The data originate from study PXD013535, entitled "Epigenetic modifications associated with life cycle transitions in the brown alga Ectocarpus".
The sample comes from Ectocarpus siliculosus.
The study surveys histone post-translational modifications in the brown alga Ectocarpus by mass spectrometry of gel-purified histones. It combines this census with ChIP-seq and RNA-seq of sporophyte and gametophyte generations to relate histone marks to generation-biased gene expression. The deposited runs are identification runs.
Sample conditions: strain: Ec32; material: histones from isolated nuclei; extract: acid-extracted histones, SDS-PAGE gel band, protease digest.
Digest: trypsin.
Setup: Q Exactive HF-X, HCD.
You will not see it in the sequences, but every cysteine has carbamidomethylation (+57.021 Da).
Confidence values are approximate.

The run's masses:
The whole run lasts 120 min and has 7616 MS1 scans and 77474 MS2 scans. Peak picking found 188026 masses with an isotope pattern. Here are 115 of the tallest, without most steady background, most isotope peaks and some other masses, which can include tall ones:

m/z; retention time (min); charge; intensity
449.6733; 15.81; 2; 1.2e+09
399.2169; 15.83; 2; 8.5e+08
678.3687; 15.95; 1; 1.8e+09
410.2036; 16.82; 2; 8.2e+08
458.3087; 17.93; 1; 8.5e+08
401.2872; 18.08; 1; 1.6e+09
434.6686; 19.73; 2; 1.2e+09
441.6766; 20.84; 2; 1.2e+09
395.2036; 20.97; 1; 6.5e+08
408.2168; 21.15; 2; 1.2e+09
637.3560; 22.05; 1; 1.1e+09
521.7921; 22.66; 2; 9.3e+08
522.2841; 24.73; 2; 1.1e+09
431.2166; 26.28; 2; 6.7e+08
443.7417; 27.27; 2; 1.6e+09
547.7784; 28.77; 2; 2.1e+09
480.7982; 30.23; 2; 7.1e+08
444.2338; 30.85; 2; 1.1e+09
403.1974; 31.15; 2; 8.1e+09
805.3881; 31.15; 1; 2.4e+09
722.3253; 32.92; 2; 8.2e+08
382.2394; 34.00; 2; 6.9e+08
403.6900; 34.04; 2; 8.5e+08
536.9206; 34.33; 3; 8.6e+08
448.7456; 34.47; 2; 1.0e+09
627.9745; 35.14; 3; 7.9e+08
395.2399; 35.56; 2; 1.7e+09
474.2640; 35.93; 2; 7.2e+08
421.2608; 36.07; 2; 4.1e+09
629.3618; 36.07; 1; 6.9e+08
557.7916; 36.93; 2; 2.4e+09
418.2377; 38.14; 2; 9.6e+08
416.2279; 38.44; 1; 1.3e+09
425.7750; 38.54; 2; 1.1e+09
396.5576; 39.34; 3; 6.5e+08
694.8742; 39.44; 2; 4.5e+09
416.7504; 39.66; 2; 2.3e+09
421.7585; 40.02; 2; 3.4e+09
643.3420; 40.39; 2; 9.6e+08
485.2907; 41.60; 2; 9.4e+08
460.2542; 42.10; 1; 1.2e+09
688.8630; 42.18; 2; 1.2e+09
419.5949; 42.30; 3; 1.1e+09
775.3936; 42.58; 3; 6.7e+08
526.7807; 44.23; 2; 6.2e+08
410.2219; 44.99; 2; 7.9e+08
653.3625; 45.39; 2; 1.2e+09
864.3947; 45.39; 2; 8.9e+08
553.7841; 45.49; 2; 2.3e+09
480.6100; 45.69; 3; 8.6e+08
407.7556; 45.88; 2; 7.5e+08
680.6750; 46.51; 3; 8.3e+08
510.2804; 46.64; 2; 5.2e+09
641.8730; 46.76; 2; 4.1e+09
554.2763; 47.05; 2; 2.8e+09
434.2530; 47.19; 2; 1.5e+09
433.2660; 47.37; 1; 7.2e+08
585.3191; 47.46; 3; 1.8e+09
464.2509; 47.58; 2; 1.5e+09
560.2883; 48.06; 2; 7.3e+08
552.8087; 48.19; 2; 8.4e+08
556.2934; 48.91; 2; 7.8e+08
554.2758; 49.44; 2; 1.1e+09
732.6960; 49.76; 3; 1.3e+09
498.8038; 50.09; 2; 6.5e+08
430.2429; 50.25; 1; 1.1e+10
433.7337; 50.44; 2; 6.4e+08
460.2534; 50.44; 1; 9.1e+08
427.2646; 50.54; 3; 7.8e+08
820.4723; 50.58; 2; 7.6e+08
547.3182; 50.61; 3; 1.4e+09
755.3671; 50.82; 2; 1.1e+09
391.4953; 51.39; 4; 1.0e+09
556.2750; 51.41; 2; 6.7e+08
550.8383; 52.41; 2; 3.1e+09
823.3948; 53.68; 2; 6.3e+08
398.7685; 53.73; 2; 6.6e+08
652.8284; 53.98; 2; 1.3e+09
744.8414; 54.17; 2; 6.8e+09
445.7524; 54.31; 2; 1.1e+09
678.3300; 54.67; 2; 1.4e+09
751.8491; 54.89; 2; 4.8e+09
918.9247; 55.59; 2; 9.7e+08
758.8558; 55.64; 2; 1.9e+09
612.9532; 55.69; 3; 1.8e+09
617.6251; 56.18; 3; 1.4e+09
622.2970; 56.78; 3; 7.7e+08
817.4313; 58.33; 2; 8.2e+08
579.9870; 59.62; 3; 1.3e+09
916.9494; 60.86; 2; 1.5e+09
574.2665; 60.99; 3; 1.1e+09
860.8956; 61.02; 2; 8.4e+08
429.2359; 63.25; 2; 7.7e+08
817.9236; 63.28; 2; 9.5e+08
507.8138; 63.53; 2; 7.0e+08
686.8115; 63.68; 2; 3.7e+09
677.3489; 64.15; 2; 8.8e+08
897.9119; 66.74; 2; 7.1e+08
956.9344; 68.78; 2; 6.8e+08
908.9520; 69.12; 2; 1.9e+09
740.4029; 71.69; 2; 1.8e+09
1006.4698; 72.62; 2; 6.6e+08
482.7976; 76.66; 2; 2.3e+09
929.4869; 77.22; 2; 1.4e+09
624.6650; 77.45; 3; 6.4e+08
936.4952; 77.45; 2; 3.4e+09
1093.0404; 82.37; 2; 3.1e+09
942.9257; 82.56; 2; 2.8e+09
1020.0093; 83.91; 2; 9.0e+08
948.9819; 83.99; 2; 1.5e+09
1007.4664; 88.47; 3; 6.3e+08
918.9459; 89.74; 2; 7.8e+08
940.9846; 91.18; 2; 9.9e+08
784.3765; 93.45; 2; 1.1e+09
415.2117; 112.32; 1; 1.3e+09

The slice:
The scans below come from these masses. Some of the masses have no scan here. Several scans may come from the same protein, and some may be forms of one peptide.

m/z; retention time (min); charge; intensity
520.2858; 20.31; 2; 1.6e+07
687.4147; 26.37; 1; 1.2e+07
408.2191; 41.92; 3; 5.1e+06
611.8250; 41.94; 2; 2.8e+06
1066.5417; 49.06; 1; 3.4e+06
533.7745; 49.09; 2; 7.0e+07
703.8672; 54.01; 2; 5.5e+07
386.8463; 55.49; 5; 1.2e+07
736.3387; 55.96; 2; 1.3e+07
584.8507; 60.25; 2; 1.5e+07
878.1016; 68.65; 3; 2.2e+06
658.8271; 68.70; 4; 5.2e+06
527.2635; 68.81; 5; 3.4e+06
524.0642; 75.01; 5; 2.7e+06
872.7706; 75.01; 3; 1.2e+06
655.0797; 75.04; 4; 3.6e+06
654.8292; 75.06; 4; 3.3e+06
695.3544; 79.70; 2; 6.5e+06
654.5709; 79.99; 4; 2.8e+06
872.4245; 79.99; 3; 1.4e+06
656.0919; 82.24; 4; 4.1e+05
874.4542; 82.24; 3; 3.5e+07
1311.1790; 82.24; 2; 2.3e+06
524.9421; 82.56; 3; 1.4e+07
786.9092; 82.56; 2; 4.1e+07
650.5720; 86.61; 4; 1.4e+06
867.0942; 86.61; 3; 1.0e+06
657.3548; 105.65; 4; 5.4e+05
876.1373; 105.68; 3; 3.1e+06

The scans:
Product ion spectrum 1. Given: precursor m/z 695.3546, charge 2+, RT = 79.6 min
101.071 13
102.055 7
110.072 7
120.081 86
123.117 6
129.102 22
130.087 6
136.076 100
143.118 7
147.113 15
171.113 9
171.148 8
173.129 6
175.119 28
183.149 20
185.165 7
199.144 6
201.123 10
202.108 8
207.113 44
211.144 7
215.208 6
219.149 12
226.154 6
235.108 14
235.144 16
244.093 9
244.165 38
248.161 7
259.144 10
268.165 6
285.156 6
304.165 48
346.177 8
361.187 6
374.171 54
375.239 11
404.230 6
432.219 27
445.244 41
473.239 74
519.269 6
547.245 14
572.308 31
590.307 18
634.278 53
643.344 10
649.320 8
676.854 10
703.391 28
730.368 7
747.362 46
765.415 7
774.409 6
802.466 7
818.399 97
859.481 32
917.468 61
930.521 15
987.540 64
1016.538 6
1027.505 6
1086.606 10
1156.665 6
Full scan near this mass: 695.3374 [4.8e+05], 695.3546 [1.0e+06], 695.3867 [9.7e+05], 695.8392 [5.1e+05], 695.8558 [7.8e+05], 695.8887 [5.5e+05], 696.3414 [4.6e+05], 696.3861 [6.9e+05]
Fragment assignments:
* 175.119 = y1
* 304.165 = y2
* 432.219 = y3
* 547.245 = y4
* 634.278 = y5
* 747.362 = y6
* 818.399 = y7
* 917.468 = y8
* 1016.538 = y9
* 590.307 = y10(2+)
* 374.171 = b3
* 473.239 = b4
* 572.308 = b5
* 643.344 = b6
* 346.177 = a3
* 445.244 = a4
* 143.118 = int. VA-CO
* 171.113 = int. VA
* 171.148 = int. VV-CO
* 173.129 = int. LS-CO
* 199.144 = int. VV
* 201.123 = int. LS
* 244.093 = int. DQ
* 101.071 = Imm-Q
* 102.055 = Imm-E
* 136.076 = Imm-Y
Best match: (-17.03)-QVYVVALSDQER
Confidence: high, 99%
Protein: Prohibitin (Phb1, D7FVV6)
Probable second peptide in the scan: VGFVGAGVIAAAMAR (2+), giving y5 519.269, y7 703.391, y9 859.481, y10 930.521, y11 987.540, y12 1086.606

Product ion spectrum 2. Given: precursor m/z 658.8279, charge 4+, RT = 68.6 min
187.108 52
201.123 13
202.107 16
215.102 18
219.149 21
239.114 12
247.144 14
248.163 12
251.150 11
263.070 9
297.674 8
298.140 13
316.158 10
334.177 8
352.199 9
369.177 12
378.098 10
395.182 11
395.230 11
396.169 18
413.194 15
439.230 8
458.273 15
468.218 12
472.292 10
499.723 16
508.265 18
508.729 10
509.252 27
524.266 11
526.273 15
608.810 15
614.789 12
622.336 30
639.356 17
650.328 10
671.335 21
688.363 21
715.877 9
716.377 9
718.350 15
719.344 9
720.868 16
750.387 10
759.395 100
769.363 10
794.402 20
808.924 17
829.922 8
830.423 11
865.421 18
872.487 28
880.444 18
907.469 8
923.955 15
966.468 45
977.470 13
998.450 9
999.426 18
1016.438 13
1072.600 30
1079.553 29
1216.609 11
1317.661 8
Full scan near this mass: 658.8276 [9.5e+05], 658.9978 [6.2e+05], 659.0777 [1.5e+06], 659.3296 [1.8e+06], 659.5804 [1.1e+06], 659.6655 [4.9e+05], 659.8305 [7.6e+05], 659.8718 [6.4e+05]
Fragment assignments:
* 248.163 = y2
* 395.230 = y3
* 524.266 = y4
* 718.350 = y6
* 865.421 = y7
* 966.468 = y8
* 1079.553 = y9
* 1216.609 = y10
* 608.810 = y10(2+)
* 1317.661 = y11
* 715.877 = y12(2+)
* 759.395 = y13(2+)
* 808.924 = y14(2+)
* 923.955 = y16(2+)
* 413.194 = b3
* 526.273 = b4
* 639.356 = b5
* 1016.438 = b8
* 508.729 = b8(2+)
* 650.328 = y11-H2O(2+)
* 750.387 = y13-H2O(2+)
* 395.182 = b3-H2O
* 396.169 = b3-NH3
* 508.265 = b4-H2O
* 509.252 = b4-NH3
* 622.336 = b5-NH3
* 769.363 = b6-NH3
* 998.450 = b8-H2O
* 999.426 = b8-NH3
* 499.723 = b8-H2O(2+)
* 977.470 = b17-H2O(2+)
* 187.108 = int. VS
* 201.123 = int. SI
* 215.102 = int. DV
* 239.114 = int. TH
* 251.150 = int. HL
* 263.070 = int. M(+15.99)D
* 352.199 = int. ITH
* 378.098 = int. M(+15.99)DD
* 439.230 = int. SITH
* 716.377 = y12(2+) iso1
Best match: QFHLIM(+15.99)DDVSITHLTFGHEFTK
Confidence: high, 99%
Protein: Prohibitin (Phb1, D7FVV6)

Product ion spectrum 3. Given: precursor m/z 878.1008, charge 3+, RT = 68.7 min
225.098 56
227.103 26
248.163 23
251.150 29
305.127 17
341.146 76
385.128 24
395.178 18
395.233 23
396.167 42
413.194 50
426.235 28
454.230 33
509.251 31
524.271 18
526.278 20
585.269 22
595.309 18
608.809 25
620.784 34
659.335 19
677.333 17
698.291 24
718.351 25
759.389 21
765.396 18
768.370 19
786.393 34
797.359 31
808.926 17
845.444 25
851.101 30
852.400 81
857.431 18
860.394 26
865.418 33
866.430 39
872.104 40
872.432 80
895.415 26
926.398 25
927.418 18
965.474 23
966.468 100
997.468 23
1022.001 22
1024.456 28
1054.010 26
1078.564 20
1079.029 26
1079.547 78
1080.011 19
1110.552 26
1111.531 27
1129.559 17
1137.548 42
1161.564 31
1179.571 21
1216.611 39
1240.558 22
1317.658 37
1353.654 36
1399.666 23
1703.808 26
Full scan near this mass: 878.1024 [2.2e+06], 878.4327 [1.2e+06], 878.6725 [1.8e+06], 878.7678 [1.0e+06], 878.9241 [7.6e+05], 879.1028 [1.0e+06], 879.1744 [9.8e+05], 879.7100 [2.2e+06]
Same neutral mass as scan 2, at another charge and at about the same time. Recurring here: scan 2's y7, y8, y9, y10, y10(2+), y11, y13(2+) and y14(2+).
Fragment assignments:
* 248.163 = y2
* 395.233 = y3
* 524.271 = y4
* 718.351 = y6
* 865.418 = y7
* 966.468 = y8
* 1079.547 = y9
* 1216.611 = y10
* 608.809 = y10(2+)
* 1317.658 = y11
* 659.335 = y11(2+)
* 759.389 = y13(2+)
* 808.926 = y14(2+)
* 866.430 = y15(2+)
* 997.468 = y17(2+)
* 1054.010 = y18(2+)
* 1110.552 = y19(2+)
* 413.194 = b3
* 526.278 = b4
* 786.393 = b6
* 857.431 = y15-H2O(2+)
* 965.474 = y17-CH4SO(2+)
* 395.178 = b3-H2O
* 396.167 = b3-NH3
* 509.251 = b4-NH3
* 1399.666 = b12-NH3
* 768.370 = b13-H2O(2+)
* 872.104 = p-H2O(3+)
* 872.432 = p-NH3(3+)
* 251.150 = int. HL
Best match: QFHLIM(+15.99)DDVSITHLTFGHEFTK
Confidence: high, 99%
Protein: Prohibitin (Phb1, D7FVV6)
Probable second peptide in the scan: SHCIAEVEKDAIPENLPPLTADFAEDKDVCK (4+), giving b2 225.098, b3 385.128, b6 698.291, b7 797.359, b8 926.398, b11 1240.558, b12 1353.654

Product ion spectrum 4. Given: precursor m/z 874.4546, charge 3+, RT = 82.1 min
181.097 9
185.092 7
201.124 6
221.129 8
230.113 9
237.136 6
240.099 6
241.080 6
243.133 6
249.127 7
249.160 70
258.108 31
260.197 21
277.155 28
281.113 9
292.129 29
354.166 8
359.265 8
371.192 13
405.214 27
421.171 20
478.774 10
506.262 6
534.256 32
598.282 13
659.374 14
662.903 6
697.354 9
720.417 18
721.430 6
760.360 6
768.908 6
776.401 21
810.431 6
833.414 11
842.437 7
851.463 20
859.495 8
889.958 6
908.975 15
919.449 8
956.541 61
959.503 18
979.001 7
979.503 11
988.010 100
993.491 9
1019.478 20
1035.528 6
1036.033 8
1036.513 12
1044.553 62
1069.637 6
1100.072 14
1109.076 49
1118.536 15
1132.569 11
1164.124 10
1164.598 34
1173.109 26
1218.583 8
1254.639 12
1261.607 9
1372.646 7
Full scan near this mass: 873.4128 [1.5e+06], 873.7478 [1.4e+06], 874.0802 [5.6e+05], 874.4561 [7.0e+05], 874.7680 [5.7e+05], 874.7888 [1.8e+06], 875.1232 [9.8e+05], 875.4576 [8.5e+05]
Fragment assignments:
* 260.197 = y2
* 359.265 = y3
* 659.374 = y6
* 859.495 = y8
* 956.541 = y9
* 478.774 = y9(2+)
* 1069.637 = y10
* 662.903 = y12(2+)
* 720.417 = y13(2+)
* 851.463 = y15(2+)
* 908.975 = y16(2+)
* 959.503 = y17(2+)
* 988.010 = y18(2+)
* 1044.553 = y19(2+)
* 1109.076 = y20(2+)
* 1173.109 = y21(2+)
* 1254.639 = y22(2+)
* 277.155 = b2
* 405.214 = b3
* 534.256 = b4
* 833.414 = b14(2+)
* 979.001 = y18-H2O(2+)
* 979.503 = y18-NH3(2+)
* 1036.033 = y19-NH3(2+)
* 1100.072 = y20-H2O(2+)
* 1164.598 = y21-NH3(2+)
* 249.160 = a2
* 506.262 = a4
* 185.092 = int. PS
* 201.124 = int. SL
* 230.113 = int. QE-CO
* 240.099 = int. QE-H2O
* 243.133 = int. EL
* 258.108 = int. QE
* 292.129 = int. YQ
* 371.192 = int. QEL
* 421.171 = int. YQE
* 598.282 = int. PSLGNE
Best match: IYQELGTDFDDRVLPSLGNEVLK
Confidence: high, 99%
Protein: Prohibitin (Phb1, D7FVV6)

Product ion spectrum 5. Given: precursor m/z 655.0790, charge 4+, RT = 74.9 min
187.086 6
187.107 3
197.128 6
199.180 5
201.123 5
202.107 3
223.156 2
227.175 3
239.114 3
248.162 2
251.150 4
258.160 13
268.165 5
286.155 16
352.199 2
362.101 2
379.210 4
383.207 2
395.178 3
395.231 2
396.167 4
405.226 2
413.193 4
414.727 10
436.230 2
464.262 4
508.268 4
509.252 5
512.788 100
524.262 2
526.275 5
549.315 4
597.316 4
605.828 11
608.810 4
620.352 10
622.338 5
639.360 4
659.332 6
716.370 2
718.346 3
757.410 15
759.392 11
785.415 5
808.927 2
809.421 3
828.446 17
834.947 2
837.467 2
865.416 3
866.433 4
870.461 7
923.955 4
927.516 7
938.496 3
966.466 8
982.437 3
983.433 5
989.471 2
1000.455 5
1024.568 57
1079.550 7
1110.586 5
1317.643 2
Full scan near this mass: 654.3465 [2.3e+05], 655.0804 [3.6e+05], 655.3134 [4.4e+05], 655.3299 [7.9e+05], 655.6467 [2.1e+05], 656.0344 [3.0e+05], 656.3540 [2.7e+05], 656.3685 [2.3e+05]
Fragment assignments:
* 248.162 = y2
* 395.231 = y3
* 524.262 = y4
* 718.346 = y6
* 865.416 = y7
* 966.466 = y8
* 1079.550 = y9
* 608.810 = y10(2+)
* 1317.643 = y11
* 659.332 = y11(2+)
* 759.392 = y13(2+)
* 808.927 = y14(2+)
* 866.433 = y15(2+)
* 923.955 = y16(2+)
* 989.471 = y17(2+)
* 413.193 = b3
* 526.275 = b4
* 639.360 = b5
* 1000.455 = b8
* 395.178 = b3-H2O
* 396.167 = b3-NH3
* 508.268 = b4-H2O
* 509.252 = b4-NH3
* 622.338 = b5-NH3
* 982.437 = b8-H2O
* 983.433 = b8-NH3
* 352.199 = int. ITH
* 362.101 = int. MDD
Best match: QFHLIMDDVSITHLTFGHEFTK isolated at M+1
Confidence: high, 99%
Protein: Prohibitin (Phb1, D7FVV6)

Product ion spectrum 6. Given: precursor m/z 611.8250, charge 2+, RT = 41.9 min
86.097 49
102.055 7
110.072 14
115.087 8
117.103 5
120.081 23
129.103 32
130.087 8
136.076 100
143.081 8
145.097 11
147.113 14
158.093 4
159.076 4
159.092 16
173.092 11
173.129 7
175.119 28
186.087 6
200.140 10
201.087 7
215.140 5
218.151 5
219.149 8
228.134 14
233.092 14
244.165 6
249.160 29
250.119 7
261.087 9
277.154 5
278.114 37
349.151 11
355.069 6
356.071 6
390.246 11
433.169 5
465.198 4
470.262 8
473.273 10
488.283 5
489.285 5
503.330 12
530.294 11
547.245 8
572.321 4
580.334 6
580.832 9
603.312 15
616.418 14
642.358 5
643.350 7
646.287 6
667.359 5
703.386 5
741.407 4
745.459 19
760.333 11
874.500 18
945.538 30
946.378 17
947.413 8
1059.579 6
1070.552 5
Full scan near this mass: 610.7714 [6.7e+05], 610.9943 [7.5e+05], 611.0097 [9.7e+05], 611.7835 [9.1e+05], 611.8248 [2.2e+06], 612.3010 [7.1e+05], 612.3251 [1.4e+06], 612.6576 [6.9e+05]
Fragment assignments:
* 175.119 = y1
* 390.246 = y3
* 503.330 = y4
* 616.418 = y5
* 745.459 = y6
* 874.500 = y7
* 945.538 = y8
* 473.273 = y8(2+)
* 1059.579 = y9
* 530.294 = y9(2+)
* 278.114 = b2
* 349.151 = b3
* 158.093 = y1-NH3
* 261.087 = b2-NH3
* 250.119 = a2
* 603.312 = p-NH3(2+)
* 173.092 = int. AE-CO
* 186.087 = int. NA
* 201.087 = int. AE
* 86.097 = Imm-L/I
* 102.055 = Imm-E
* 136.076 = Imm-Y
Best match: YNAEELLSKR
Confidence: high, 99%
Protein: Prohibitin (Phb1, D7FVV6)

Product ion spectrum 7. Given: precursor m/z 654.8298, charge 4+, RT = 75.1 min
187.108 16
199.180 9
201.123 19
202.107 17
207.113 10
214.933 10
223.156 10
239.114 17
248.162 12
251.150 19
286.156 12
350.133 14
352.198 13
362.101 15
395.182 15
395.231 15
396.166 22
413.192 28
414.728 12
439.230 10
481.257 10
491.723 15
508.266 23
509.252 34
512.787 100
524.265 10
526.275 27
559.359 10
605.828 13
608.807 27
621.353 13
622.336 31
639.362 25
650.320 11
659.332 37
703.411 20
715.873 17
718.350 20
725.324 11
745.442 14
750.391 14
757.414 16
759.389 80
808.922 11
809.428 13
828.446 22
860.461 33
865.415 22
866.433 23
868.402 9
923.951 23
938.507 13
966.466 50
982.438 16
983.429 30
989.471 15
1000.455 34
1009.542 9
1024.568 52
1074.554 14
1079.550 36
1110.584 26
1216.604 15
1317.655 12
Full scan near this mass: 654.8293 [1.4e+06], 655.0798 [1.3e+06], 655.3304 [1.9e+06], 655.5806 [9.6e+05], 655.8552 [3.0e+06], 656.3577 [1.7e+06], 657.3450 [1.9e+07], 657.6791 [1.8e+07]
Relative to scan 3, this peptide measures about 15.99 Da lighter. Recurring here: scan 3's y9, y10, y10(2+), y11, y11(2+), y13(2+), y14(2+) and y15(2+). Moved by the same mass, divided by the ion's charge: that scan's y17(2+) to 989.471.
Fragment assignments:
* 248.162 = y2
* 395.231 = y3
* 524.265 = y4
* 718.350 = y6
* 865.415 = y7
* 966.466 = y8
* 1079.550 = y9
* 1216.604 = y10
* 608.807 = y10(2+)
* 1317.655 = y11
* 659.332 = y11(2+)
* 715.873 = y12(2+)
* 759.389 = y13(2+)
* 808.922 = y14(2+)
* 866.433 = y15(2+)
* 923.951 = y16(2+)
* 989.471 = y17(2+)
* 413.192 = b3
* 526.275 = b4
* 639.362 = b5
* 1000.455 = b8
* 650.320 = b11(2+)
* 750.391 = y13-H2O(2+)
* 395.182 = b3-H2O
* 396.166 = b3-NH3
* 508.266 = b4-H2O
* 509.252 = b4-NH3
* 621.353 = b5-H2O
* 622.336 = b5-NH3
* 868.402 = b7-NH3
* 982.438 = b8-H2O
* 983.429 = b8-NH3
* 491.723 = b8-H2O(2+)
* 187.108 = int. VS
* 201.123 = int. SI
* 223.156 = int. HL-CO
* 239.114 = int. TH
* 251.150 = int. HL
* 352.198 = int. ITH
* 362.101 = int. MDD
* 439.230 = int. SITH
* 809.428 = y14(2+) iso1
Best match: QFHLIMDDVSITHLTFGHEFTK
Confidence: high, 99%
Protein: Prohibitin (Phb1, D7FVV6)

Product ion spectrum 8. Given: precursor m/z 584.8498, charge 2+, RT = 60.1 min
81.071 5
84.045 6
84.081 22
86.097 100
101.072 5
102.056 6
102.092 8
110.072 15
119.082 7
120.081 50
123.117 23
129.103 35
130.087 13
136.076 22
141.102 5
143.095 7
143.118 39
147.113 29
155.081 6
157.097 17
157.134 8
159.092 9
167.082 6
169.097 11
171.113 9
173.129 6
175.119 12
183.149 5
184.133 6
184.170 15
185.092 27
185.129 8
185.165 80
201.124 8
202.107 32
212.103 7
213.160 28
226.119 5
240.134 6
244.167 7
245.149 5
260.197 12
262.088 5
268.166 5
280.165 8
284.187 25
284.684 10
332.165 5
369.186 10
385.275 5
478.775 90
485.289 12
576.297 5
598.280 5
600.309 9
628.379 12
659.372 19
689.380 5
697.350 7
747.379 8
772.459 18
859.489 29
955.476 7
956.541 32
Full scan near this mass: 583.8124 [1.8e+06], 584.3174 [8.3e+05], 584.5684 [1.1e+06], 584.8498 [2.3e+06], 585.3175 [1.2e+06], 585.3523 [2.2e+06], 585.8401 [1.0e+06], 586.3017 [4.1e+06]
Relative to scan 4, this peptide measures about 1452.66 Da lighter. Shared peaks include scan 4's y2, y6, y8, y9 and y9(2+).
Fragment assignments:
* 147.113 = y1
* 260.197 = y2
* 659.372 = y6
* 772.459 = y7
* 859.489 = y8
* 956.541 = y9
* 478.775 = y9(2+)
* 213.160 = b2
* 129.103 = y1-H2O
* 130.087 = y1-NH3
* 185.165 = a2
* 143.118 = int. LG-CO
* 157.097 = int. PS-CO
* 167.082 = int. PS-H2O
* 171.113 = int. LG
* 173.129 = int. SL-CO
* 185.092 = int. PS
* 201.124 = int. SL
* 598.280 = int. PSLGNE
* 84.045 = Imm-E-H2O
* 84.081 = Imm-K-NH3
* 86.097 = Imm-L/I
* 102.056 = Imm-E
Best match: VLPSLGNEVLK
Confidence: high, 99%
Protein: Prohibitin (Phb1, D7FVV6)

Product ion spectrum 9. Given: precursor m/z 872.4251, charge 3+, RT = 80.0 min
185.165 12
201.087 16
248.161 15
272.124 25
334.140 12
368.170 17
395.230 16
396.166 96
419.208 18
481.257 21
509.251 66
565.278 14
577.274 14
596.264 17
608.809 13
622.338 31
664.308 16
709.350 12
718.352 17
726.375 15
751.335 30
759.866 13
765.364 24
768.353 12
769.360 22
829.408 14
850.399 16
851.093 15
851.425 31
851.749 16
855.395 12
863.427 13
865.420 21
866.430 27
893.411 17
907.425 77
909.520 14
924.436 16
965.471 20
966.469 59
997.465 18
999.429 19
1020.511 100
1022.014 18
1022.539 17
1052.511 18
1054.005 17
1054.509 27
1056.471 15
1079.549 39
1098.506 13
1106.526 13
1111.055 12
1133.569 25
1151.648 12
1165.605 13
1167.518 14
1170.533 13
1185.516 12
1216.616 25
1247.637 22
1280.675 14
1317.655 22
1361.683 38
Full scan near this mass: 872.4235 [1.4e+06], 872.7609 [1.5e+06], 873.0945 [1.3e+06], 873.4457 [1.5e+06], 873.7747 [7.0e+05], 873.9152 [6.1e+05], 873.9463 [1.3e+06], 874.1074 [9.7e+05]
Relative to scan 3, the neutral mass is about 17.03 Da lighter. The peaks in common include that scan's y8, y9, y10, y10(2+), y11, y15(2+), y17(2+) and y18(2+). Moved by the same mass: that scan's b3 to 396.166, b4 to 509.251, b6 to 769.360.
Fragment assignments:
* 248.161 = y2
* 395.230 = y3
* 718.352 = y6
* 865.420 = y7
* 966.469 = y8
* 1079.549 = y9
* 1216.616 = y10
* 608.809 = y10(2+)
* 1317.655 = y11
* 866.430 = y15(2+)
* 997.465 = y17(2+)
* 1054.005 = y18(2+)
* 396.166 = b3
* 509.251 = b4
* 622.338 = b5
* 769.360 = b6
* 999.429 = b8
* 1098.506 = b9
* 1185.516 = b10
* 965.471 = y17-CH4SO(2+)
* 1022.014 = y18-CH4SO(2+)
* 1167.518 = b10-H2O
* 759.866 = b13-H2O(2+)
* 368.170 = a3
* 481.257 = a4
* 851.093 = p-CH4SO(3+)
* 851.425 = p-CH4SO(3+) iso1
* 1054.509 = y18(2+) iso1
Best match: (-17.03)-QFHLIM(+15.99)DDVSITHLTFGHEFTK
Confidence: high, 99%
Protein: Prohibitin (Phb1, D7FVV6)

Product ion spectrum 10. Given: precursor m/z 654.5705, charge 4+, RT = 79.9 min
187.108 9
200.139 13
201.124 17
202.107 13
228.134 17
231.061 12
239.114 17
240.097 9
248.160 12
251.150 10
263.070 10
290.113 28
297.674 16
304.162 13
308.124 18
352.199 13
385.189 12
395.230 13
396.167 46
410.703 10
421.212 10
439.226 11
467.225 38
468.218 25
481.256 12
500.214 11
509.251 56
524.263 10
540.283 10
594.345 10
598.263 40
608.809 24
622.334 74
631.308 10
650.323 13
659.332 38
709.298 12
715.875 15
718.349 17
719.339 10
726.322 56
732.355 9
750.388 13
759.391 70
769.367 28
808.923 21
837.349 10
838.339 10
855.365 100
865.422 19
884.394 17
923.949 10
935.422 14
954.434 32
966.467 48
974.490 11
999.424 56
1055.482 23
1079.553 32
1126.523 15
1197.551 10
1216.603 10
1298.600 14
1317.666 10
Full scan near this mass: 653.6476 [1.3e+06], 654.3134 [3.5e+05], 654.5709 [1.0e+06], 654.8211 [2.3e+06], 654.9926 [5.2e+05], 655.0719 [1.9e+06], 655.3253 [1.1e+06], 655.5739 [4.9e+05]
The same neutral mass as scan 9, in a different charge state and at about the same time. The peaks in common include scan 9's y3, y6, y7, y8, y9, y10, y10(2+) and y11.
Fragment assignments:
* 248.160 = y2
* 395.230 = y3
* 524.263 = y4
* 718.349 = y6
* 865.422 = y7
* 966.467 = y8
* 1079.553 = y9
* 540.283 = y9(2+)
* 1216.603 = y10
* 608.809 = y10(2+)
* 1317.666 = y11
* 659.332 = y11(2+)
* 715.875 = y12(2+)
* 759.391 = y13(2+)
* 808.923 = y14(2+)
* 923.949 = y16(2+)
* 396.167 = b3
* 509.251 = b4
* 622.334 = b5
* 769.367 = b6
* 385.189 = b6(2+)
* 884.394 = b7
* 999.424 = b8
* 500.214 = b8(2+)
* 1298.600 = b11
* 750.388 = y13-H2O(2+)
* 935.422 = b8-CH4SO
* 481.256 = a4
* 650.323 = p-NH3(4+)
* 187.108 = int. VS
* 201.124 = int. SI
* 231.061 = int. DD
* 239.114 = int. TH
* 251.150 = int. HL
* 263.070 = int. M(+15.99)D
* 352.199 = int. ITH
* 439.226 = int. SITH
Best match: (-17.03)-QFHLIM(+15.99)DDVSITHLTFGHEFTK
Confidence: high, 99%
Protein: Prohibitin (Phb1, D7FVV6)

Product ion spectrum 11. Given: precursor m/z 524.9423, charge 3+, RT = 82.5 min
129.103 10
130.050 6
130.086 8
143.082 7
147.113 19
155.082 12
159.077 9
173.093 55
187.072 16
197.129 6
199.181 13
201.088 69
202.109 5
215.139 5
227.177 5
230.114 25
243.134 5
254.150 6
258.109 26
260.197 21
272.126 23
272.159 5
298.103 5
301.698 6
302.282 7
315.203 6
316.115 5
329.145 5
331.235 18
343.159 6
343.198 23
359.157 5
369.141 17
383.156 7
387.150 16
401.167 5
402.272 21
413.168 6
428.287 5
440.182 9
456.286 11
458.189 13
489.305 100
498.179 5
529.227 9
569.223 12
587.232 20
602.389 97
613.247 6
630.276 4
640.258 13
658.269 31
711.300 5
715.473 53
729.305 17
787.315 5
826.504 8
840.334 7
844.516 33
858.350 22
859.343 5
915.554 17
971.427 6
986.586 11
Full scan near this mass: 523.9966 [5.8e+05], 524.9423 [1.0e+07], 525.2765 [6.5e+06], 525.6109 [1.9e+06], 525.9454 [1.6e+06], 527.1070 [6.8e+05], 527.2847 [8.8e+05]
Fragment assignments:
* 147.113 = y1
* 260.197 = y2
* 331.235 = y3
* 402.272 = y4
* 489.305 = y5
* 602.389 = y6
* 301.698 = y6(2+)
* 715.473 = y7
* 844.516 = y8
* 915.554 = y9
* 986.586 = y10
* 201.088 = b2
* 258.109 = b3
* 387.150 = b4
* 458.189 = b5
* 587.232 = b6
* 658.269 = b7
* 729.305 = b8
* 858.350 = b9
* 971.427 = b10
* 129.103 = y1-H2O
* 130.086 = y1-NH3
* 826.504 = y8-H2O
* 369.141 = b4-H2O
* 440.182 = b5-H2O
* 569.223 = b6-H2O
* 640.258 = b7-H2O
* 711.300 = b8-H2O
* 840.334 = b9-H2O
* 173.093 = a2
* 230.114 = a3
* 359.157 = a4
* 630.276 = a7
* 143.082 = int. AA
* 159.077 = int. SA
* 187.072 = int. EG
* 199.181 = int. LI-CO
* 215.139 = int. EL-CO
* 227.177 = int. LI
* 243.134 = int. EL
* 254.150 = int. ISA-H2O
* 272.126 = int. AEA
* 272.159 = int. ISA
* 298.103 = int. EGE-H2O
* 316.115 = int. EGE
* 343.159 = int. AEAA
* 343.198 = int. ISAA
* 401.167 = int. EAEA
Best match: AEGEAEAAELISAALK
Confidence: high, 99%
Protein: Prohibitin (Phb1, D7FVV6)

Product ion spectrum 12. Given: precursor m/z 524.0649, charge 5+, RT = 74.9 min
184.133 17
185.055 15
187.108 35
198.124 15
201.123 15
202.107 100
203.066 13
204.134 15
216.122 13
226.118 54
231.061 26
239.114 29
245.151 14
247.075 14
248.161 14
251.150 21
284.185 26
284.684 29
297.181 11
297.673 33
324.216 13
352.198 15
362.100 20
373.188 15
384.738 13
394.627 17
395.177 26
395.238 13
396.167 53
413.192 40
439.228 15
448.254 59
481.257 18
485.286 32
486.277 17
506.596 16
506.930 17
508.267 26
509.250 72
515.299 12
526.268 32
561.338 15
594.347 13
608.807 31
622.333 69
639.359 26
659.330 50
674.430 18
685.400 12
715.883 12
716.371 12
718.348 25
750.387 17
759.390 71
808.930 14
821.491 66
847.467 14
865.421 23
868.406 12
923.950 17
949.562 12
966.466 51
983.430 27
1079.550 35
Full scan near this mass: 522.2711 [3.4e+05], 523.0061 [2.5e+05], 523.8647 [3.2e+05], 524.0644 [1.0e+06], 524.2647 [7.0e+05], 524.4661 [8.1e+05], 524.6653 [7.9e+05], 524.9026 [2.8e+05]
Same neutral mass as scan 7, at another charge and at about the same time. Recurring here: scan 7's y7, y8, y9, y10(2+), y11(2+), y13(2+), y14(2+) and y16(2+).
Fragment assignments:
* 248.161 = y2
* 718.348 = y6
* 865.421 = y7
* 966.466 = y8
* 1079.550 = y9
* 608.807 = y10(2+)
* 659.330 = y11(2+)
* 759.390 = y13(2+)
* 506.596 = y13(3+)
* 808.930 = y14(2+)
* 923.950 = y16(2+)
* 413.192 = b3
* 639.359 = b5
* 750.387 = y13-H2O(2+)
* 396.167 = b3-NH3
* 508.267 = b4-H2O
* 509.250 = b4-NH3
* 622.333 = b5-NH3
* 868.406 = b7-NH3
* 983.430 = b8-NH3
* 187.108 = int. VS
* 201.123 = int. SI
* 203.066 = int. DD-CO
* 231.061 = int. DD
* 239.114 = int. TH
* 247.075 = int. MD
* 251.150 = int. HL
* 352.198 = int. ITH
* 362.100 = int. MDD
* 439.228 = int. SITH
* 506.930 = y13(3+) iso1
Best match: QFHLIMDDVSITHLTFGHEFTK
Confidence: high, 99%
Protein: Prohibitin (Phb1, D7FVV6)

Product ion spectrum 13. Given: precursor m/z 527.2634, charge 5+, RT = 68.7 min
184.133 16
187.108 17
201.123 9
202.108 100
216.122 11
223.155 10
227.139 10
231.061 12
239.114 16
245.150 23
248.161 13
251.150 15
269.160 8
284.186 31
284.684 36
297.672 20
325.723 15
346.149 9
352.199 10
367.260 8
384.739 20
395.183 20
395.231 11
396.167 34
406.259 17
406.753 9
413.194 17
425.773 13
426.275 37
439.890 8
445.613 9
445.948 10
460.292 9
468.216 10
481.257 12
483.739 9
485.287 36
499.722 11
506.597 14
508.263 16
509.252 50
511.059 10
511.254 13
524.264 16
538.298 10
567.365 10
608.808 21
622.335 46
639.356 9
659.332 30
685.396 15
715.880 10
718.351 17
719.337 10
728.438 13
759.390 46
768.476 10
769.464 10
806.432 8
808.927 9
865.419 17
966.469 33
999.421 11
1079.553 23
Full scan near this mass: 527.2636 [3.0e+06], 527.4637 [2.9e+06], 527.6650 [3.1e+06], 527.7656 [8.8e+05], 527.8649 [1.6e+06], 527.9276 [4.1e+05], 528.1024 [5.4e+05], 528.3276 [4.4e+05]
Same neutral mass as scan 3, in a different charge state and at about the same time. The peaks in common include scan 3's y6, y7, y8, y9, y10(2+), y11(2+), y13(2+) and y14(2+).
Fragment assignments:
* 248.161 = y2
* 395.231 = y3
* 718.351 = y6
* 865.419 = y7
* 966.469 = y8
* 483.739 = y8(2+)
* 1079.553 = y9
* 608.808 = y10(2+)
* 659.332 = y11(2+)
* 439.890 = y11(3+)
* 715.880 = y12(2+)
* 759.390 = y13(2+)
* 506.597 = y13(3+)
* 808.927 = y14(2+)
* 413.194 = b3
* 639.356 = b5
* 395.183 = b3-H2O
* 396.167 = b3-NH3
* 508.263 = b4-H2O
* 509.252 = b4-NH3
* 622.335 = b5-NH3
* 999.421 = b8-NH3
* 499.722 = b8-H2O(2+)
* 187.108 = int. VS
* 201.123 = int. SI
* 223.155 = int. HL-CO
* 231.061 = int. DD
* 239.114 = int. TH
* 251.150 = int. HL
* 352.199 = int. ITH
Best match: QFHLIM(+15.99)DDVSITHLTFGHEFTK
Confidence: high, 99%
Protein: Prohibitin (Phb1, D7FVV6)

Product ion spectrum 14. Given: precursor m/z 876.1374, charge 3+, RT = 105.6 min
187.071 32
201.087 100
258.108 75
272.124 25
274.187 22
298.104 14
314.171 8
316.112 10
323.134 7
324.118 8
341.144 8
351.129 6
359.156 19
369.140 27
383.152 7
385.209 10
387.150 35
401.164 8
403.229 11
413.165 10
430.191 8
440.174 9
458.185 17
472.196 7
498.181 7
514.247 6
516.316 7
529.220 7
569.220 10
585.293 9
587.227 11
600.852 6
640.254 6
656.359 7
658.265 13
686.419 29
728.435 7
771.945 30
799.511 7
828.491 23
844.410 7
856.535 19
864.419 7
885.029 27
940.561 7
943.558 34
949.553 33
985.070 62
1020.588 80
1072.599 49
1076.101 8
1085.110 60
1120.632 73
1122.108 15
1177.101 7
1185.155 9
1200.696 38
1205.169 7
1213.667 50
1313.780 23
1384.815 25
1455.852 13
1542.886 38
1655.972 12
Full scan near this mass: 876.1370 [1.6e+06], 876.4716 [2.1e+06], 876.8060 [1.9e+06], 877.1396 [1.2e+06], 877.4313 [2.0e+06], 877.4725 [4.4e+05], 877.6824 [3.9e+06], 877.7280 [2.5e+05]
Against scan 11, the neutral mass is about 1053.59 Da heavier. Shared peaks include that scan's b2, b3, b4, b5, b6 and b7. Moved by the same mass: that scan's y1 to 1200.696 (y11 here), y2 to 1313.780 (y12 here), y3 to 1384.815 (y13 here), y4 to 1455.852 (y14 here), y5 to 1542.886 (y15 here).
Fragment assignments:
* 274.187 = y2
* 403.229 = y3
* 516.316 = y4
* 686.419 = y6
* 799.511 = y7
* 943.558 = y9
* 1072.599 = y10
* 1200.696 = y11
* 600.852 = y11(2+)
* 1313.780 = y12
* 1384.815 = y13
* 1455.852 = y14
* 728.435 = y14(2+)
* 1542.886 = y15
* 771.945 = y15(2+)
* 1655.972 = y16
* 828.491 = y16(2+)
* 885.029 = y17(2+)
* 949.553 = y18(2+)
* 985.070 = y19(2+)
* 1020.588 = y20(2+)
* 1085.110 = y21(2+)
* 1120.632 = y22(2+)
* 1185.155 = y23(2+)
* 1213.667 = y24(2+)
* 201.087 = b2
* 258.108 = b3
* 387.150 = b4
* 458.185 = b5
* 587.227 = b6
* 658.265 = b7
* 1177.101 = b24(2+)
* 1076.101 = y21-H2O(2+)
* 369.140 = b4-H2O
* 440.174 = b5-H2O
* 569.220 = b6-H2O
* 640.254 = b7-H2O
* 359.156 = a4
* 430.191 = a5
* 187.071 = int. EG
* 272.124 = int. AEA
* 298.104 = int. EGE-H2O
* 314.171 = int. AEL
* 316.112 = int. EGE
* 385.209 = int. AAEL
* 401.164 = int. EAEA
Best match: AEGEAEAAELISAALKESGIGLIEVR
Confidence: high, 99%
Protein: Prohibitin (Phb1, D7FVV6)

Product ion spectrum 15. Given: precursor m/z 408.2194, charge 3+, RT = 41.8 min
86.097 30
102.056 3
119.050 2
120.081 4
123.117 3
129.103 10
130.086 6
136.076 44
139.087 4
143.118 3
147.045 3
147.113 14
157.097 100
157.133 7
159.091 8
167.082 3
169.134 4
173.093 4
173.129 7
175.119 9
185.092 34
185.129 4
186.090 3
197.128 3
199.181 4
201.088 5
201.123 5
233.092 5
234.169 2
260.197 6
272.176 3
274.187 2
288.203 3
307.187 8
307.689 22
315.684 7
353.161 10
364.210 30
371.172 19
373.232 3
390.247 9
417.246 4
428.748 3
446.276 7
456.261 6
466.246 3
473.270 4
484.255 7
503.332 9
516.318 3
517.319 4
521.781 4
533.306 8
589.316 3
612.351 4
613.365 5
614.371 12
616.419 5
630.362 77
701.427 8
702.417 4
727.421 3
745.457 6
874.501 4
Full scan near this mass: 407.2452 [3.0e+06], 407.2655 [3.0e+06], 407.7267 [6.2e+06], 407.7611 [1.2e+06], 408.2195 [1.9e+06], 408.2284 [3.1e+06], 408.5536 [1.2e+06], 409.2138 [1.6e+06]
Same neutral mass as scan 6, at another charge and at about the same time. The peaks in common include that scan's y1, y3, y4, y5, y6, y7 and y8(2+).
Fragment assignments:
* 175.119 = y1
* 390.247 = y3
* 503.332 = y4
* 616.419 = y5
* 745.457 = y6
* 373.232 = y6(2+)
* 874.501 = y7
* 473.270 = y8(2+)
* 428.748 = y7-H2O(2+)
* 521.781 = y9-NH3(2+)
* 86.097 = Imm-L/I
* 102.056 = Imm-E
* 136.076 = Imm-Y
Best match: YNAEELLSKR
Confidence: high, 99%
Protein: Prohibitin (Phb1, D7FVV6)

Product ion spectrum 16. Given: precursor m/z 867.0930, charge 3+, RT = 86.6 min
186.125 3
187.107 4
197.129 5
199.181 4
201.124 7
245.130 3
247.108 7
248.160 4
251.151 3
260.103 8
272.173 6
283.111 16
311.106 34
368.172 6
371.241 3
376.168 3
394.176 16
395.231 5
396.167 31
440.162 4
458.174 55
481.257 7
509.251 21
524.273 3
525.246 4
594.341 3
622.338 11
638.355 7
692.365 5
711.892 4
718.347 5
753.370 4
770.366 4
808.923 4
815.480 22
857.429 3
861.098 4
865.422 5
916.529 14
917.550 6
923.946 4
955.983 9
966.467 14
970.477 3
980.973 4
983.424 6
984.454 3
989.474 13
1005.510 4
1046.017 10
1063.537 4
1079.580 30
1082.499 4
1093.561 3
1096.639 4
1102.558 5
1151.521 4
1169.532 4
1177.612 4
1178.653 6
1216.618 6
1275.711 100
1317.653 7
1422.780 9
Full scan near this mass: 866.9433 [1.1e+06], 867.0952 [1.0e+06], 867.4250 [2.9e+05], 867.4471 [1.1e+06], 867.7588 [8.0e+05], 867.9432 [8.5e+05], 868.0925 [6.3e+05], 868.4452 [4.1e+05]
Compared with scan 10, the neutral mass is about 16.00 Da lighter. Recurring here: that scan's y4, y6, y7, y8, y10, y11, y14(2+) and y16(2+). Shifted by that mass: that scan's b6 to 753.370, b8 to 983.424.
Fragment assignments:
* 248.160 = y2
* 395.231 = y3
* 524.273 = y4
* 718.347 = y6
* 865.422 = y7
* 966.467 = y8
* 1216.618 = y10
* 1317.653 = y11
* 808.923 = y14(2+)
* 923.946 = y16(2+)
* 989.474 = y17(2+)
* 1046.017 = y18(2+)
* 1102.558 = y19(2+)
* 396.167 = b3
* 509.251 = b4
* 622.338 = b5
* 753.370 = b6
* 983.424 = b8
* 1082.499 = b9
* 1169.532 = b10
* 857.429 = y15-H2O(2+)
* 980.973 = y17-NH3(2+)
* 1093.561 = y19-H2O(2+)
* 1151.521 = b10-H2O
* 368.172 = a3
* 481.257 = a4
* 594.341 = a5
* 861.098 = p-H2O(3+)
Best match: (-17.03)-QFHLIMDDVSITHLTFGHEFTK
Confidence: high, 99%
Protein: Prohibitin (Phb1, D7FVV6)
Probable second peptide in the scan: M(+15.99)YFPVYTPLAYVPR (2+), giving y2 272.173, b2 311.106, y3 371.241, b3 458.174, y7 815.480, y8 916.529, y10 1178.653, y11 1275.711, y12 1422.780

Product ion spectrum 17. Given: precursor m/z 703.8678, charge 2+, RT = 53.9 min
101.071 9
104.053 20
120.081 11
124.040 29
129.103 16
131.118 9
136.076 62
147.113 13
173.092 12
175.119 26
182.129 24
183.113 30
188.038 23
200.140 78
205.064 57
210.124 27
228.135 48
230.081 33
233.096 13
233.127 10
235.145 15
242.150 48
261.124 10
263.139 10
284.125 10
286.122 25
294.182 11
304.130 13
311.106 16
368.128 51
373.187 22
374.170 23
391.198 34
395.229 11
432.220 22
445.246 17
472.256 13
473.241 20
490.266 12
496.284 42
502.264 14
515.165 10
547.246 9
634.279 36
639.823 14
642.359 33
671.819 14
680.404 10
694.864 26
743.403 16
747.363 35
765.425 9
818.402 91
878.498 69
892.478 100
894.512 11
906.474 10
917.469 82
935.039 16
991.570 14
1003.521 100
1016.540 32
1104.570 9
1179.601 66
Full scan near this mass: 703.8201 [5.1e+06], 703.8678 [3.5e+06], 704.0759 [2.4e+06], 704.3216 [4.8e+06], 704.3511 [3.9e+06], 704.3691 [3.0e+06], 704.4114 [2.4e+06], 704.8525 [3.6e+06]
Against scan 1, this peptide measures about 17.03 Da heavier. The peaks in common include that scan's y1, y3, y4, y5, y6, y7, y8 and y9. Moved by the same mass: scan 1's b3 to 391.198, b4 to 490.266.
Fragment assignments:
* 175.119 = y1
* 432.220 = y3
* 547.246 = y4
* 634.279 = y5
* 747.363 = y6
* 818.402 = y7
* 917.469 = y8
* 1016.540 = y9
* 1179.601 = y10
* 228.135 = b2
* 391.198 = b3
* 490.266 = b4
* 210.124 = b2-H2O
* 373.187 = b3-H2O
* 374.170 = b3-NH3
* 472.256 = b4-H2O
* 473.241 = b4-NH3
* 642.359 = b6-H2O
* 101.071 = a1
* 200.140 = a2
* 694.864 = p-H2O(2+)
* 235.145 = int. VY-CO
* 263.139 = int. VY
* 136.076 = Imm-Y
Best match: QVYVVALSDQER
Confidence: high, 99%
Protein: Prohibitin (Phb1, D7FVV6)
Probable second peptide in the scan: GM(+15.99)YM(+15.99)PDAITTFK (2+), giving y1 147.113, b2 205.064, y2 294.182, b3 368.128, y3 395.229, b4 515.165, y8 892.478

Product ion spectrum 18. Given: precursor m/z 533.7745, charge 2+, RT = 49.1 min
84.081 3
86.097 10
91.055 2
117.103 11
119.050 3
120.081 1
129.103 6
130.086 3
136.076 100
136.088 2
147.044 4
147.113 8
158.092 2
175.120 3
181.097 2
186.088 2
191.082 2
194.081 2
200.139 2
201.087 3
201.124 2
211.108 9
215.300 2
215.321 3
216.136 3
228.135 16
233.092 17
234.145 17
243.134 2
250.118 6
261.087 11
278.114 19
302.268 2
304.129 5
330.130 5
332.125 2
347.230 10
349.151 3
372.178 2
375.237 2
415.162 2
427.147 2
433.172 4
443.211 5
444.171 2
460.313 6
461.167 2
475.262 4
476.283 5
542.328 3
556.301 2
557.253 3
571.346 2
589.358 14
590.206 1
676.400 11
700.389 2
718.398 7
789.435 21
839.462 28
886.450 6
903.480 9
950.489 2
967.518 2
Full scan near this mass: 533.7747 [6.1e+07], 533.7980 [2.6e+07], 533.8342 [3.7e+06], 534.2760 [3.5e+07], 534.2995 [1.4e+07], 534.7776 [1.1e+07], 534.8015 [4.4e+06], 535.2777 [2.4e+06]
Compared with scan 6, the neutral mass is about 156.10 Da lighter. The peaks in common include scan 6's b2 and b3. Moved by the same mass: scan 6's y3 to 234.145 (y2 here), y4 to 347.230 (y3 here), y5 to 460.313 (y4 here), y6 to 589.358 (y5 here), y7 to 718.398 (y6 here).
Fragment assignments:
* 147.113 = y1
* 234.145 = y2
* 347.230 = y3
* 460.313 = y4
* 589.358 = y5
* 718.398 = y6
* 789.435 = y7
* 903.480 = y8
* 278.114 = b2
* 349.151 = b3
* 129.103 = y1-H2O
* 130.086 = y1-NH3
* 216.136 = y2-H2O
* 571.346 = y5-H2O
* 700.389 = y6-H2O
* 886.450 = y8-NH3
* 261.087 = b2-NH3
* 332.125 = b3-NH3
* 461.167 = b4-NH3
* 590.206 = b5-NH3
* 250.118 = a2
* 158.092 = int. NA-CO
* 186.088 = int. NA
* 201.087 = int. AE
* 201.124 = int. LS
* 243.134 = int. EL
* 330.130 = int. AEE
* 372.178 = int. EEL
* 443.211 = int. AEEL
* 444.171 = int. NAEE
* 84.081 = Imm-K-NH3
* 86.097 = Imm-L/I
* 136.076 = Imm-Y
Best match: YNAEELLSK
Confidence: high, 99%
Protein: Prohibitin (Phb1, D7FVV6)

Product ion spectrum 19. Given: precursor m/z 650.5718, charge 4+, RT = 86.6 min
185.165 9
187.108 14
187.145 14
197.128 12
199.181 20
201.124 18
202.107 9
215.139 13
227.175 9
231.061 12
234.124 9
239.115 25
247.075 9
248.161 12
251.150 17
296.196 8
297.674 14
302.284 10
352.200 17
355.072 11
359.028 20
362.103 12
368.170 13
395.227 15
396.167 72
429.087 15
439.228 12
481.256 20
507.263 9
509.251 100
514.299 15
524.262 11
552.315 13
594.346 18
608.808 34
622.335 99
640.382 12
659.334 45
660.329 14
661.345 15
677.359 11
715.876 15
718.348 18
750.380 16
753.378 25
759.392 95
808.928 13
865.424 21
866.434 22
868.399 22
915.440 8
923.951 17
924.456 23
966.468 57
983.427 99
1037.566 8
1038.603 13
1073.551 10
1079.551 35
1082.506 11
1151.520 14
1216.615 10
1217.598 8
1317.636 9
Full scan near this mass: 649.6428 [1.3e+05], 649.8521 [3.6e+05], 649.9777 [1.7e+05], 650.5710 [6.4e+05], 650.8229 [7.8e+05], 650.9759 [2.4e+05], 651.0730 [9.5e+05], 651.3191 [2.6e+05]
The same neutral mass as scan 16, in a different charge state and at about the same time. The peaks in common include that scan's y2, y3, y6, y7, y8, y10, y14(2+) and y16(2+).
Fragment assignments:
* 248.161 = y2
* 395.227 = y3
* 718.348 = y6
* 865.424 = y7
* 966.468 = y8
* 1079.551 = y9
* 1216.615 = y10
* 608.808 = y10(2+)
* 659.334 = y11(2+)
* 715.876 = y12(2+)
* 759.392 = y13(2+)
* 808.928 = y14(2+)
* 866.434 = y15(2+)
* 923.951 = y16(2+)
* 396.167 = b3
* 509.251 = b4
* 622.335 = b5
* 753.378 = b6
* 868.399 = b7
* 983.427 = b8
* 1082.506 = b9
* 750.380 = y13-H2O(2+)
* 915.440 = y16-NH3(2+)
* 1151.520 = b10-H2O
* 368.170 = a3
* 481.256 = a4
* 187.108 = int. VS
* 187.145 = int. IT-CO
* 197.128 = int. IT-H2O
* 199.181 = int. LI-CO
* 201.124 = int. SI
* 215.139 = int. IT
* 227.175 = int. LI
* 231.061 = int. DD
* 239.115 = int. TH
* 247.075 = int. MD
* 251.150 = int. HL
* 352.200 = int. ITH
* 362.103 = int. MDD
* 439.228 = int. SITH
* 924.456 = y16(2+) iso1
Best match: (-17.03)-QFHLIMDDVSITHLTFGHEFTK
Confidence: high, 99%
Protein: Prohibitin (Phb1, D7FVV6)

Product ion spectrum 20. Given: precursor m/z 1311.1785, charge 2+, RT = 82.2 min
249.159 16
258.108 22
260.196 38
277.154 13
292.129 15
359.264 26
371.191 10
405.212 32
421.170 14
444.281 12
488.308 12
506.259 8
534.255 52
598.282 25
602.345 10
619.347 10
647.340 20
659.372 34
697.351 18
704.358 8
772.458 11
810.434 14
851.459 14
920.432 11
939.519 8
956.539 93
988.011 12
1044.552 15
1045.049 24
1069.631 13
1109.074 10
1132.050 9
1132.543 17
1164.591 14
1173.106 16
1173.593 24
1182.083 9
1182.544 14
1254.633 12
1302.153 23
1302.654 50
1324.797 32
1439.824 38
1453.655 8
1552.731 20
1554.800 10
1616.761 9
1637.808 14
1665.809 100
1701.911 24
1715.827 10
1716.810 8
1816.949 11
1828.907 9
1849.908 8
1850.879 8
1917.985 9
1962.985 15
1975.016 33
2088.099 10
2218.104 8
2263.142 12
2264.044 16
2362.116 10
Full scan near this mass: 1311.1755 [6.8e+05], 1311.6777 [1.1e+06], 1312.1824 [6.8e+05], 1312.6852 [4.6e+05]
The same neutral mass as scan 4, in a different charge state and at about the same time. Shared peaks include that scan's y9, y10, y15(2+), y18(2+), y19(2+), y20(2+), y21(2+) and y22(2+).
Fragment assignments:
* 260.196 = y2
* 359.264 = y3
* 488.308 = y4
* 602.345 = y5
* 659.372 = y6
* 772.458 = y7
* 956.539 = y9
* 1069.631 = y10
* 1324.797 = y12
* 1439.824 = y13
* 1701.911 = y15
* 851.459 = y15(2+)
* 1816.949 = y16
* 1917.985 = y17
* 1975.016 = y18
* 988.011 = y18(2+)
* 2088.099 = y19
* 1044.552 = y19(2+)
* 1109.074 = y20(2+)
* 1173.106 = y21(2+)
* 1254.633 = y22(2+)
* 277.154 = b2
* 405.212 = b3
* 534.255 = b4
* 647.340 = b5
* 704.358 = b6
* 920.432 = b8
* 1182.544 = b10
* 1453.655 = b12
* 1552.731 = b13
* 1665.809 = b14
* 1849.908 = b16
* 1962.985 = b17
* 1132.050 = b20(2+)
* 939.519 = y9-NH3
* 1164.591 = y21-NH3(2+)
* 249.159 = a2
* 506.259 = a4
* 619.347 = a5
* 1637.808 = a14
* 1302.153 = p-H2O(2+)
* 1302.654 = p-NH3(2+)
* 258.108 = int. QE
* 292.129 = int. YQ
* 371.191 = int. QEL
* 421.170 = int. YQE
* 598.282 = int. PSLGNE
* 1045.049 = y19(2+) iso1
* 1132.543 = b20(2+) iso1
Best match: IYQELGTDFDDRVLPSLGNEVLK
Confidence: high, 99%
Protein: Prohibitin (Phb1, D7FVV6)

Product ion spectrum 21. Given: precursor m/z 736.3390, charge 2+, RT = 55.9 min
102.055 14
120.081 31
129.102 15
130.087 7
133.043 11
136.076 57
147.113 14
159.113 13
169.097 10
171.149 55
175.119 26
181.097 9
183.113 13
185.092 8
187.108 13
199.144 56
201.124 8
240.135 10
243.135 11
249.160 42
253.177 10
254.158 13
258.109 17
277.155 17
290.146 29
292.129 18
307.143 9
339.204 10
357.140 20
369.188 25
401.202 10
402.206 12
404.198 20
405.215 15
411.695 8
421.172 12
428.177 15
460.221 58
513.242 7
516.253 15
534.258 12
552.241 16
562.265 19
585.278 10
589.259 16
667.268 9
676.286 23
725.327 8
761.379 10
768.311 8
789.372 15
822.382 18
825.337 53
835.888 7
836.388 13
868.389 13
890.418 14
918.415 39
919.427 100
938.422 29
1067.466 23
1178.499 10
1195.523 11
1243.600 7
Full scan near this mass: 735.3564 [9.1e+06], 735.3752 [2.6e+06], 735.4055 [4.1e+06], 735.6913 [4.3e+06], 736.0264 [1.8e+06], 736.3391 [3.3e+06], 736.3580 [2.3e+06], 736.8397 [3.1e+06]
Compared with scan 4, the neutral mass is about 1149.68 Da lighter. Recurring here: that scan's b2, b3 and b4.
Fragment assignments:
* 175.119 = y1
* 290.146 = y2
* 552.241 = y4
* 667.268 = y5
* 768.311 = y6
* 825.337 = y7
* 938.422 = y8
* 1067.466 = y9
* 1195.523 = y10
* 277.155 = b2
* 405.215 = b3
* 534.258 = b4
* 1178.499 = y10-NH3
* 589.259 = y10-H2O(2+)
* 249.160 = a2
* 401.202 = int. ELGT
* 421.172 = int. YQE
* 102.055 = Imm-E
* 120.081 = Imm-F
* 136.076 = Imm-Y
Best match: IYQELGTDFDDR
Confidence: high, 99%
Protein: Prohibitin (Phb1, D7FVV6)

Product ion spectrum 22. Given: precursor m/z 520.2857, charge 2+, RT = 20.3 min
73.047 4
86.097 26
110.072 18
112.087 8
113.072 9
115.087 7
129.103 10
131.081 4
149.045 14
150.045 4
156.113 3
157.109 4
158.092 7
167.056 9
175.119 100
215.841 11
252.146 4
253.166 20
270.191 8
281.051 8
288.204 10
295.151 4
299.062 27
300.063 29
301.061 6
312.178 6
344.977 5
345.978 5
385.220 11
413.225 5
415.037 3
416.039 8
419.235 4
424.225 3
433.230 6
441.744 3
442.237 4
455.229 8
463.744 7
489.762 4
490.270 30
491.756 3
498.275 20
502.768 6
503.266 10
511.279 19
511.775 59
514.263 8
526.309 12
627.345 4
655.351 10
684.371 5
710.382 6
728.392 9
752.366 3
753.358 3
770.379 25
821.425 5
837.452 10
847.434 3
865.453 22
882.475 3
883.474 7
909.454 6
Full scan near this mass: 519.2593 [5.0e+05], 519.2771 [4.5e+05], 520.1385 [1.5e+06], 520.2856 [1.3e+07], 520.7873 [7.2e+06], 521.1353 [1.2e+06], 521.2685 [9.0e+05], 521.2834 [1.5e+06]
Fragment assignments:
* 175.119 = y1
* 312.178 = y2
* 413.225 = y3
* 526.309 = y4
* 655.351 = y5
* 770.379 = y6
* 463.744 = y7(2+)
* 270.191 = b2
* 385.220 = b3
* 514.263 = b4
* 627.345 = b5
* 728.392 = b6
* 865.453 = b7
* 433.230 = b7(2+)
* 157.109 = y1-H2O
* 158.092 = y1-NH3
* 295.151 = y2-NH3
* 752.366 = y6-H2O
* 753.358 = y6-NH3
* 909.454 = y7-NH3
* 455.229 = y7-NH3(2+)
* 253.166 = b2-NH3
* 710.382 = b6-H2O
* 847.434 = b7-H2O
* 424.225 = b7-H2O(2+)
* 837.452 = a7
* 511.279 = p-H2O(2+)
* 511.775 = p-NH3(2+)
* 86.097 = Imm-L/I
* 110.072 = Imm-H
* 112.087 = Imm-R-NH3
Best match: IRDELTHR
Confidence: high, 99%
Protein: Prohibitin (Phb1, D7FVV6)

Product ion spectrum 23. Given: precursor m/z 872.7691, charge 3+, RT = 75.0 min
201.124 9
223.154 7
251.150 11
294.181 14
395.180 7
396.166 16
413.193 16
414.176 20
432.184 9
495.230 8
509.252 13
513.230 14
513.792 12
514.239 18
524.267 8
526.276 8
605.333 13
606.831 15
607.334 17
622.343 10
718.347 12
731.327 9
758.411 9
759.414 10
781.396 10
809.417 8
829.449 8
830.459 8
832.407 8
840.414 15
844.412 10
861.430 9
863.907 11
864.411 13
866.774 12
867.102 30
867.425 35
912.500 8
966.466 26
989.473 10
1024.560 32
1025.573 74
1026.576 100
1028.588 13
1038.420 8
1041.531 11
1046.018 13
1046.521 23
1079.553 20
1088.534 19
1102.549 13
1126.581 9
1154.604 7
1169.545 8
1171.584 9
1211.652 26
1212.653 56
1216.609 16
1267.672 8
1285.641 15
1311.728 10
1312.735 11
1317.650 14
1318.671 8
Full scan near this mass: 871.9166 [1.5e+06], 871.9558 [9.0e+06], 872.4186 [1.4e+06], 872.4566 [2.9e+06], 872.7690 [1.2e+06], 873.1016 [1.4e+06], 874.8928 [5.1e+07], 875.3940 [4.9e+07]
Same neutral mass as scan 12, in a different charge state and at about the same time. Recurring here: that scan's b3, y6, y8 and y9.
Fragment assignments:
* 524.267 = y4
* 718.347 = y6
* 966.466 = y8
* 1079.553 = y9
* 1216.609 = y10
* 1317.650 = y11
* 989.473 = y17(2+)
* 1046.018 = y18(2+)
* 1102.549 = y19(2+)
* 413.193 = b3
* 526.276 = b4
* 395.180 = b3-H2O
* 396.166 = b3-NH3
* 509.252 = b4-NH3
* 622.343 = b5-NH3
* 867.425 = b7-H2O
* 1169.545 = b10-NH3
* 866.774 = p-H2O(3+)
* 867.102 = p-NH3(3+)
* 414.176 = int. HEF
* 1046.521 = y18(2+) iso1
Best match: QFHLIMDDVSITHLTFGHEFTK
Confidence: fairly high, 90%
Protein: Prohibitin (Phb1, D7FVV6)

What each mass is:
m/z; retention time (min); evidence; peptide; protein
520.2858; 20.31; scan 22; IRDELTHR; Phb1
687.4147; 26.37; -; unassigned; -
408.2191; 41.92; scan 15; YNAEELLSKR; Phb1
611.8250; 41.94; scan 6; YNAEELLSKR; Phb1
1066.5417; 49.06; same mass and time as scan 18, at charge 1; YNAEELLSK; Phb1
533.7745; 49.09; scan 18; YNAEELLSK; Phb1
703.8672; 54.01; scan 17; QVYVVALSDQER; Phb1
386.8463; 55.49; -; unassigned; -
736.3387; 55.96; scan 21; IYQELGTDFDDR; Phb1
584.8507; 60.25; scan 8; VLPSLGNEVLK; Phb1
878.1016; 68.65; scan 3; QFHLIM(+15.99)DDVSITHLTFGHEFTK; Phb1
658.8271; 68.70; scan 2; QFHLIM(+15.99)DDVSITHLTFGHEFTK; Phb1
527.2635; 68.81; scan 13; QFHLIM(+15.99)DDVSITHLTFGHEFTK; Phb1
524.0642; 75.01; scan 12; QFHLIMDDVSITHLTFGHEFTK; Phb1
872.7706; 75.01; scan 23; QFHLIMDDVSITHLTFGHEFTK; Phb1
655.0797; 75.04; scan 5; QFHLIMDDVSITHLTFGHEFTK isolated at M+1; Phb1
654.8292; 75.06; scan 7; QFHLIMDDVSITHLTFGHEFTK; Phb1
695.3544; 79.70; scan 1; (-17.03)-QVYVVALSDQER; Phb1
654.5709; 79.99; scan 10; (-17.03)-QFHLIM(+15.99)DDVSITHLTFGHEFTK; Phb1
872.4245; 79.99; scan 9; (-17.03)-QFHLIM(+15.99)DDVSITHLTFGHEFTK; Phb1
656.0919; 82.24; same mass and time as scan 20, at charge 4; IYQELGTDFDDRVLPSLGNEVLK; Phb1
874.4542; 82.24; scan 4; IYQELGTDFDDRVLPSLGNEVLK; Phb1
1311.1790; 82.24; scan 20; IYQELGTDFDDRVLPSLGNEVLK; Phb1
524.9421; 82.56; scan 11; AEGEAEAAELISAALK; Phb1
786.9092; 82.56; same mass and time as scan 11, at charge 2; AEGEAEAAELISAALK; Phb1
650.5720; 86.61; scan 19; (-17.03)-QFHLIMDDVSITHLTFGHEFTK; Phb1
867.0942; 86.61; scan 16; (-17.03)-QFHLIMDDVSITHLTFGHEFTK; Phb1
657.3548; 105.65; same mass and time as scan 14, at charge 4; AEGEAEAAELISAALKESGIGLIEVR; Phb1
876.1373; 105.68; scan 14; AEGEAEAAELISAALKESGIGLIEVR; Phb1

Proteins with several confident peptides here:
- Scans 1, 2, 3, 4, 5, 6, 7, 8, 9, 10, 11, 12, 13, 14, 15, 16, 17, 18, 19, 20, 21, 22 and 23: 10 peptides of Prohibitin (Phb1, D7FVV6). These scans cover residues 105-127, 133-142, 149-156, 159-180, 195-206 and 213-238 of its 274 residues.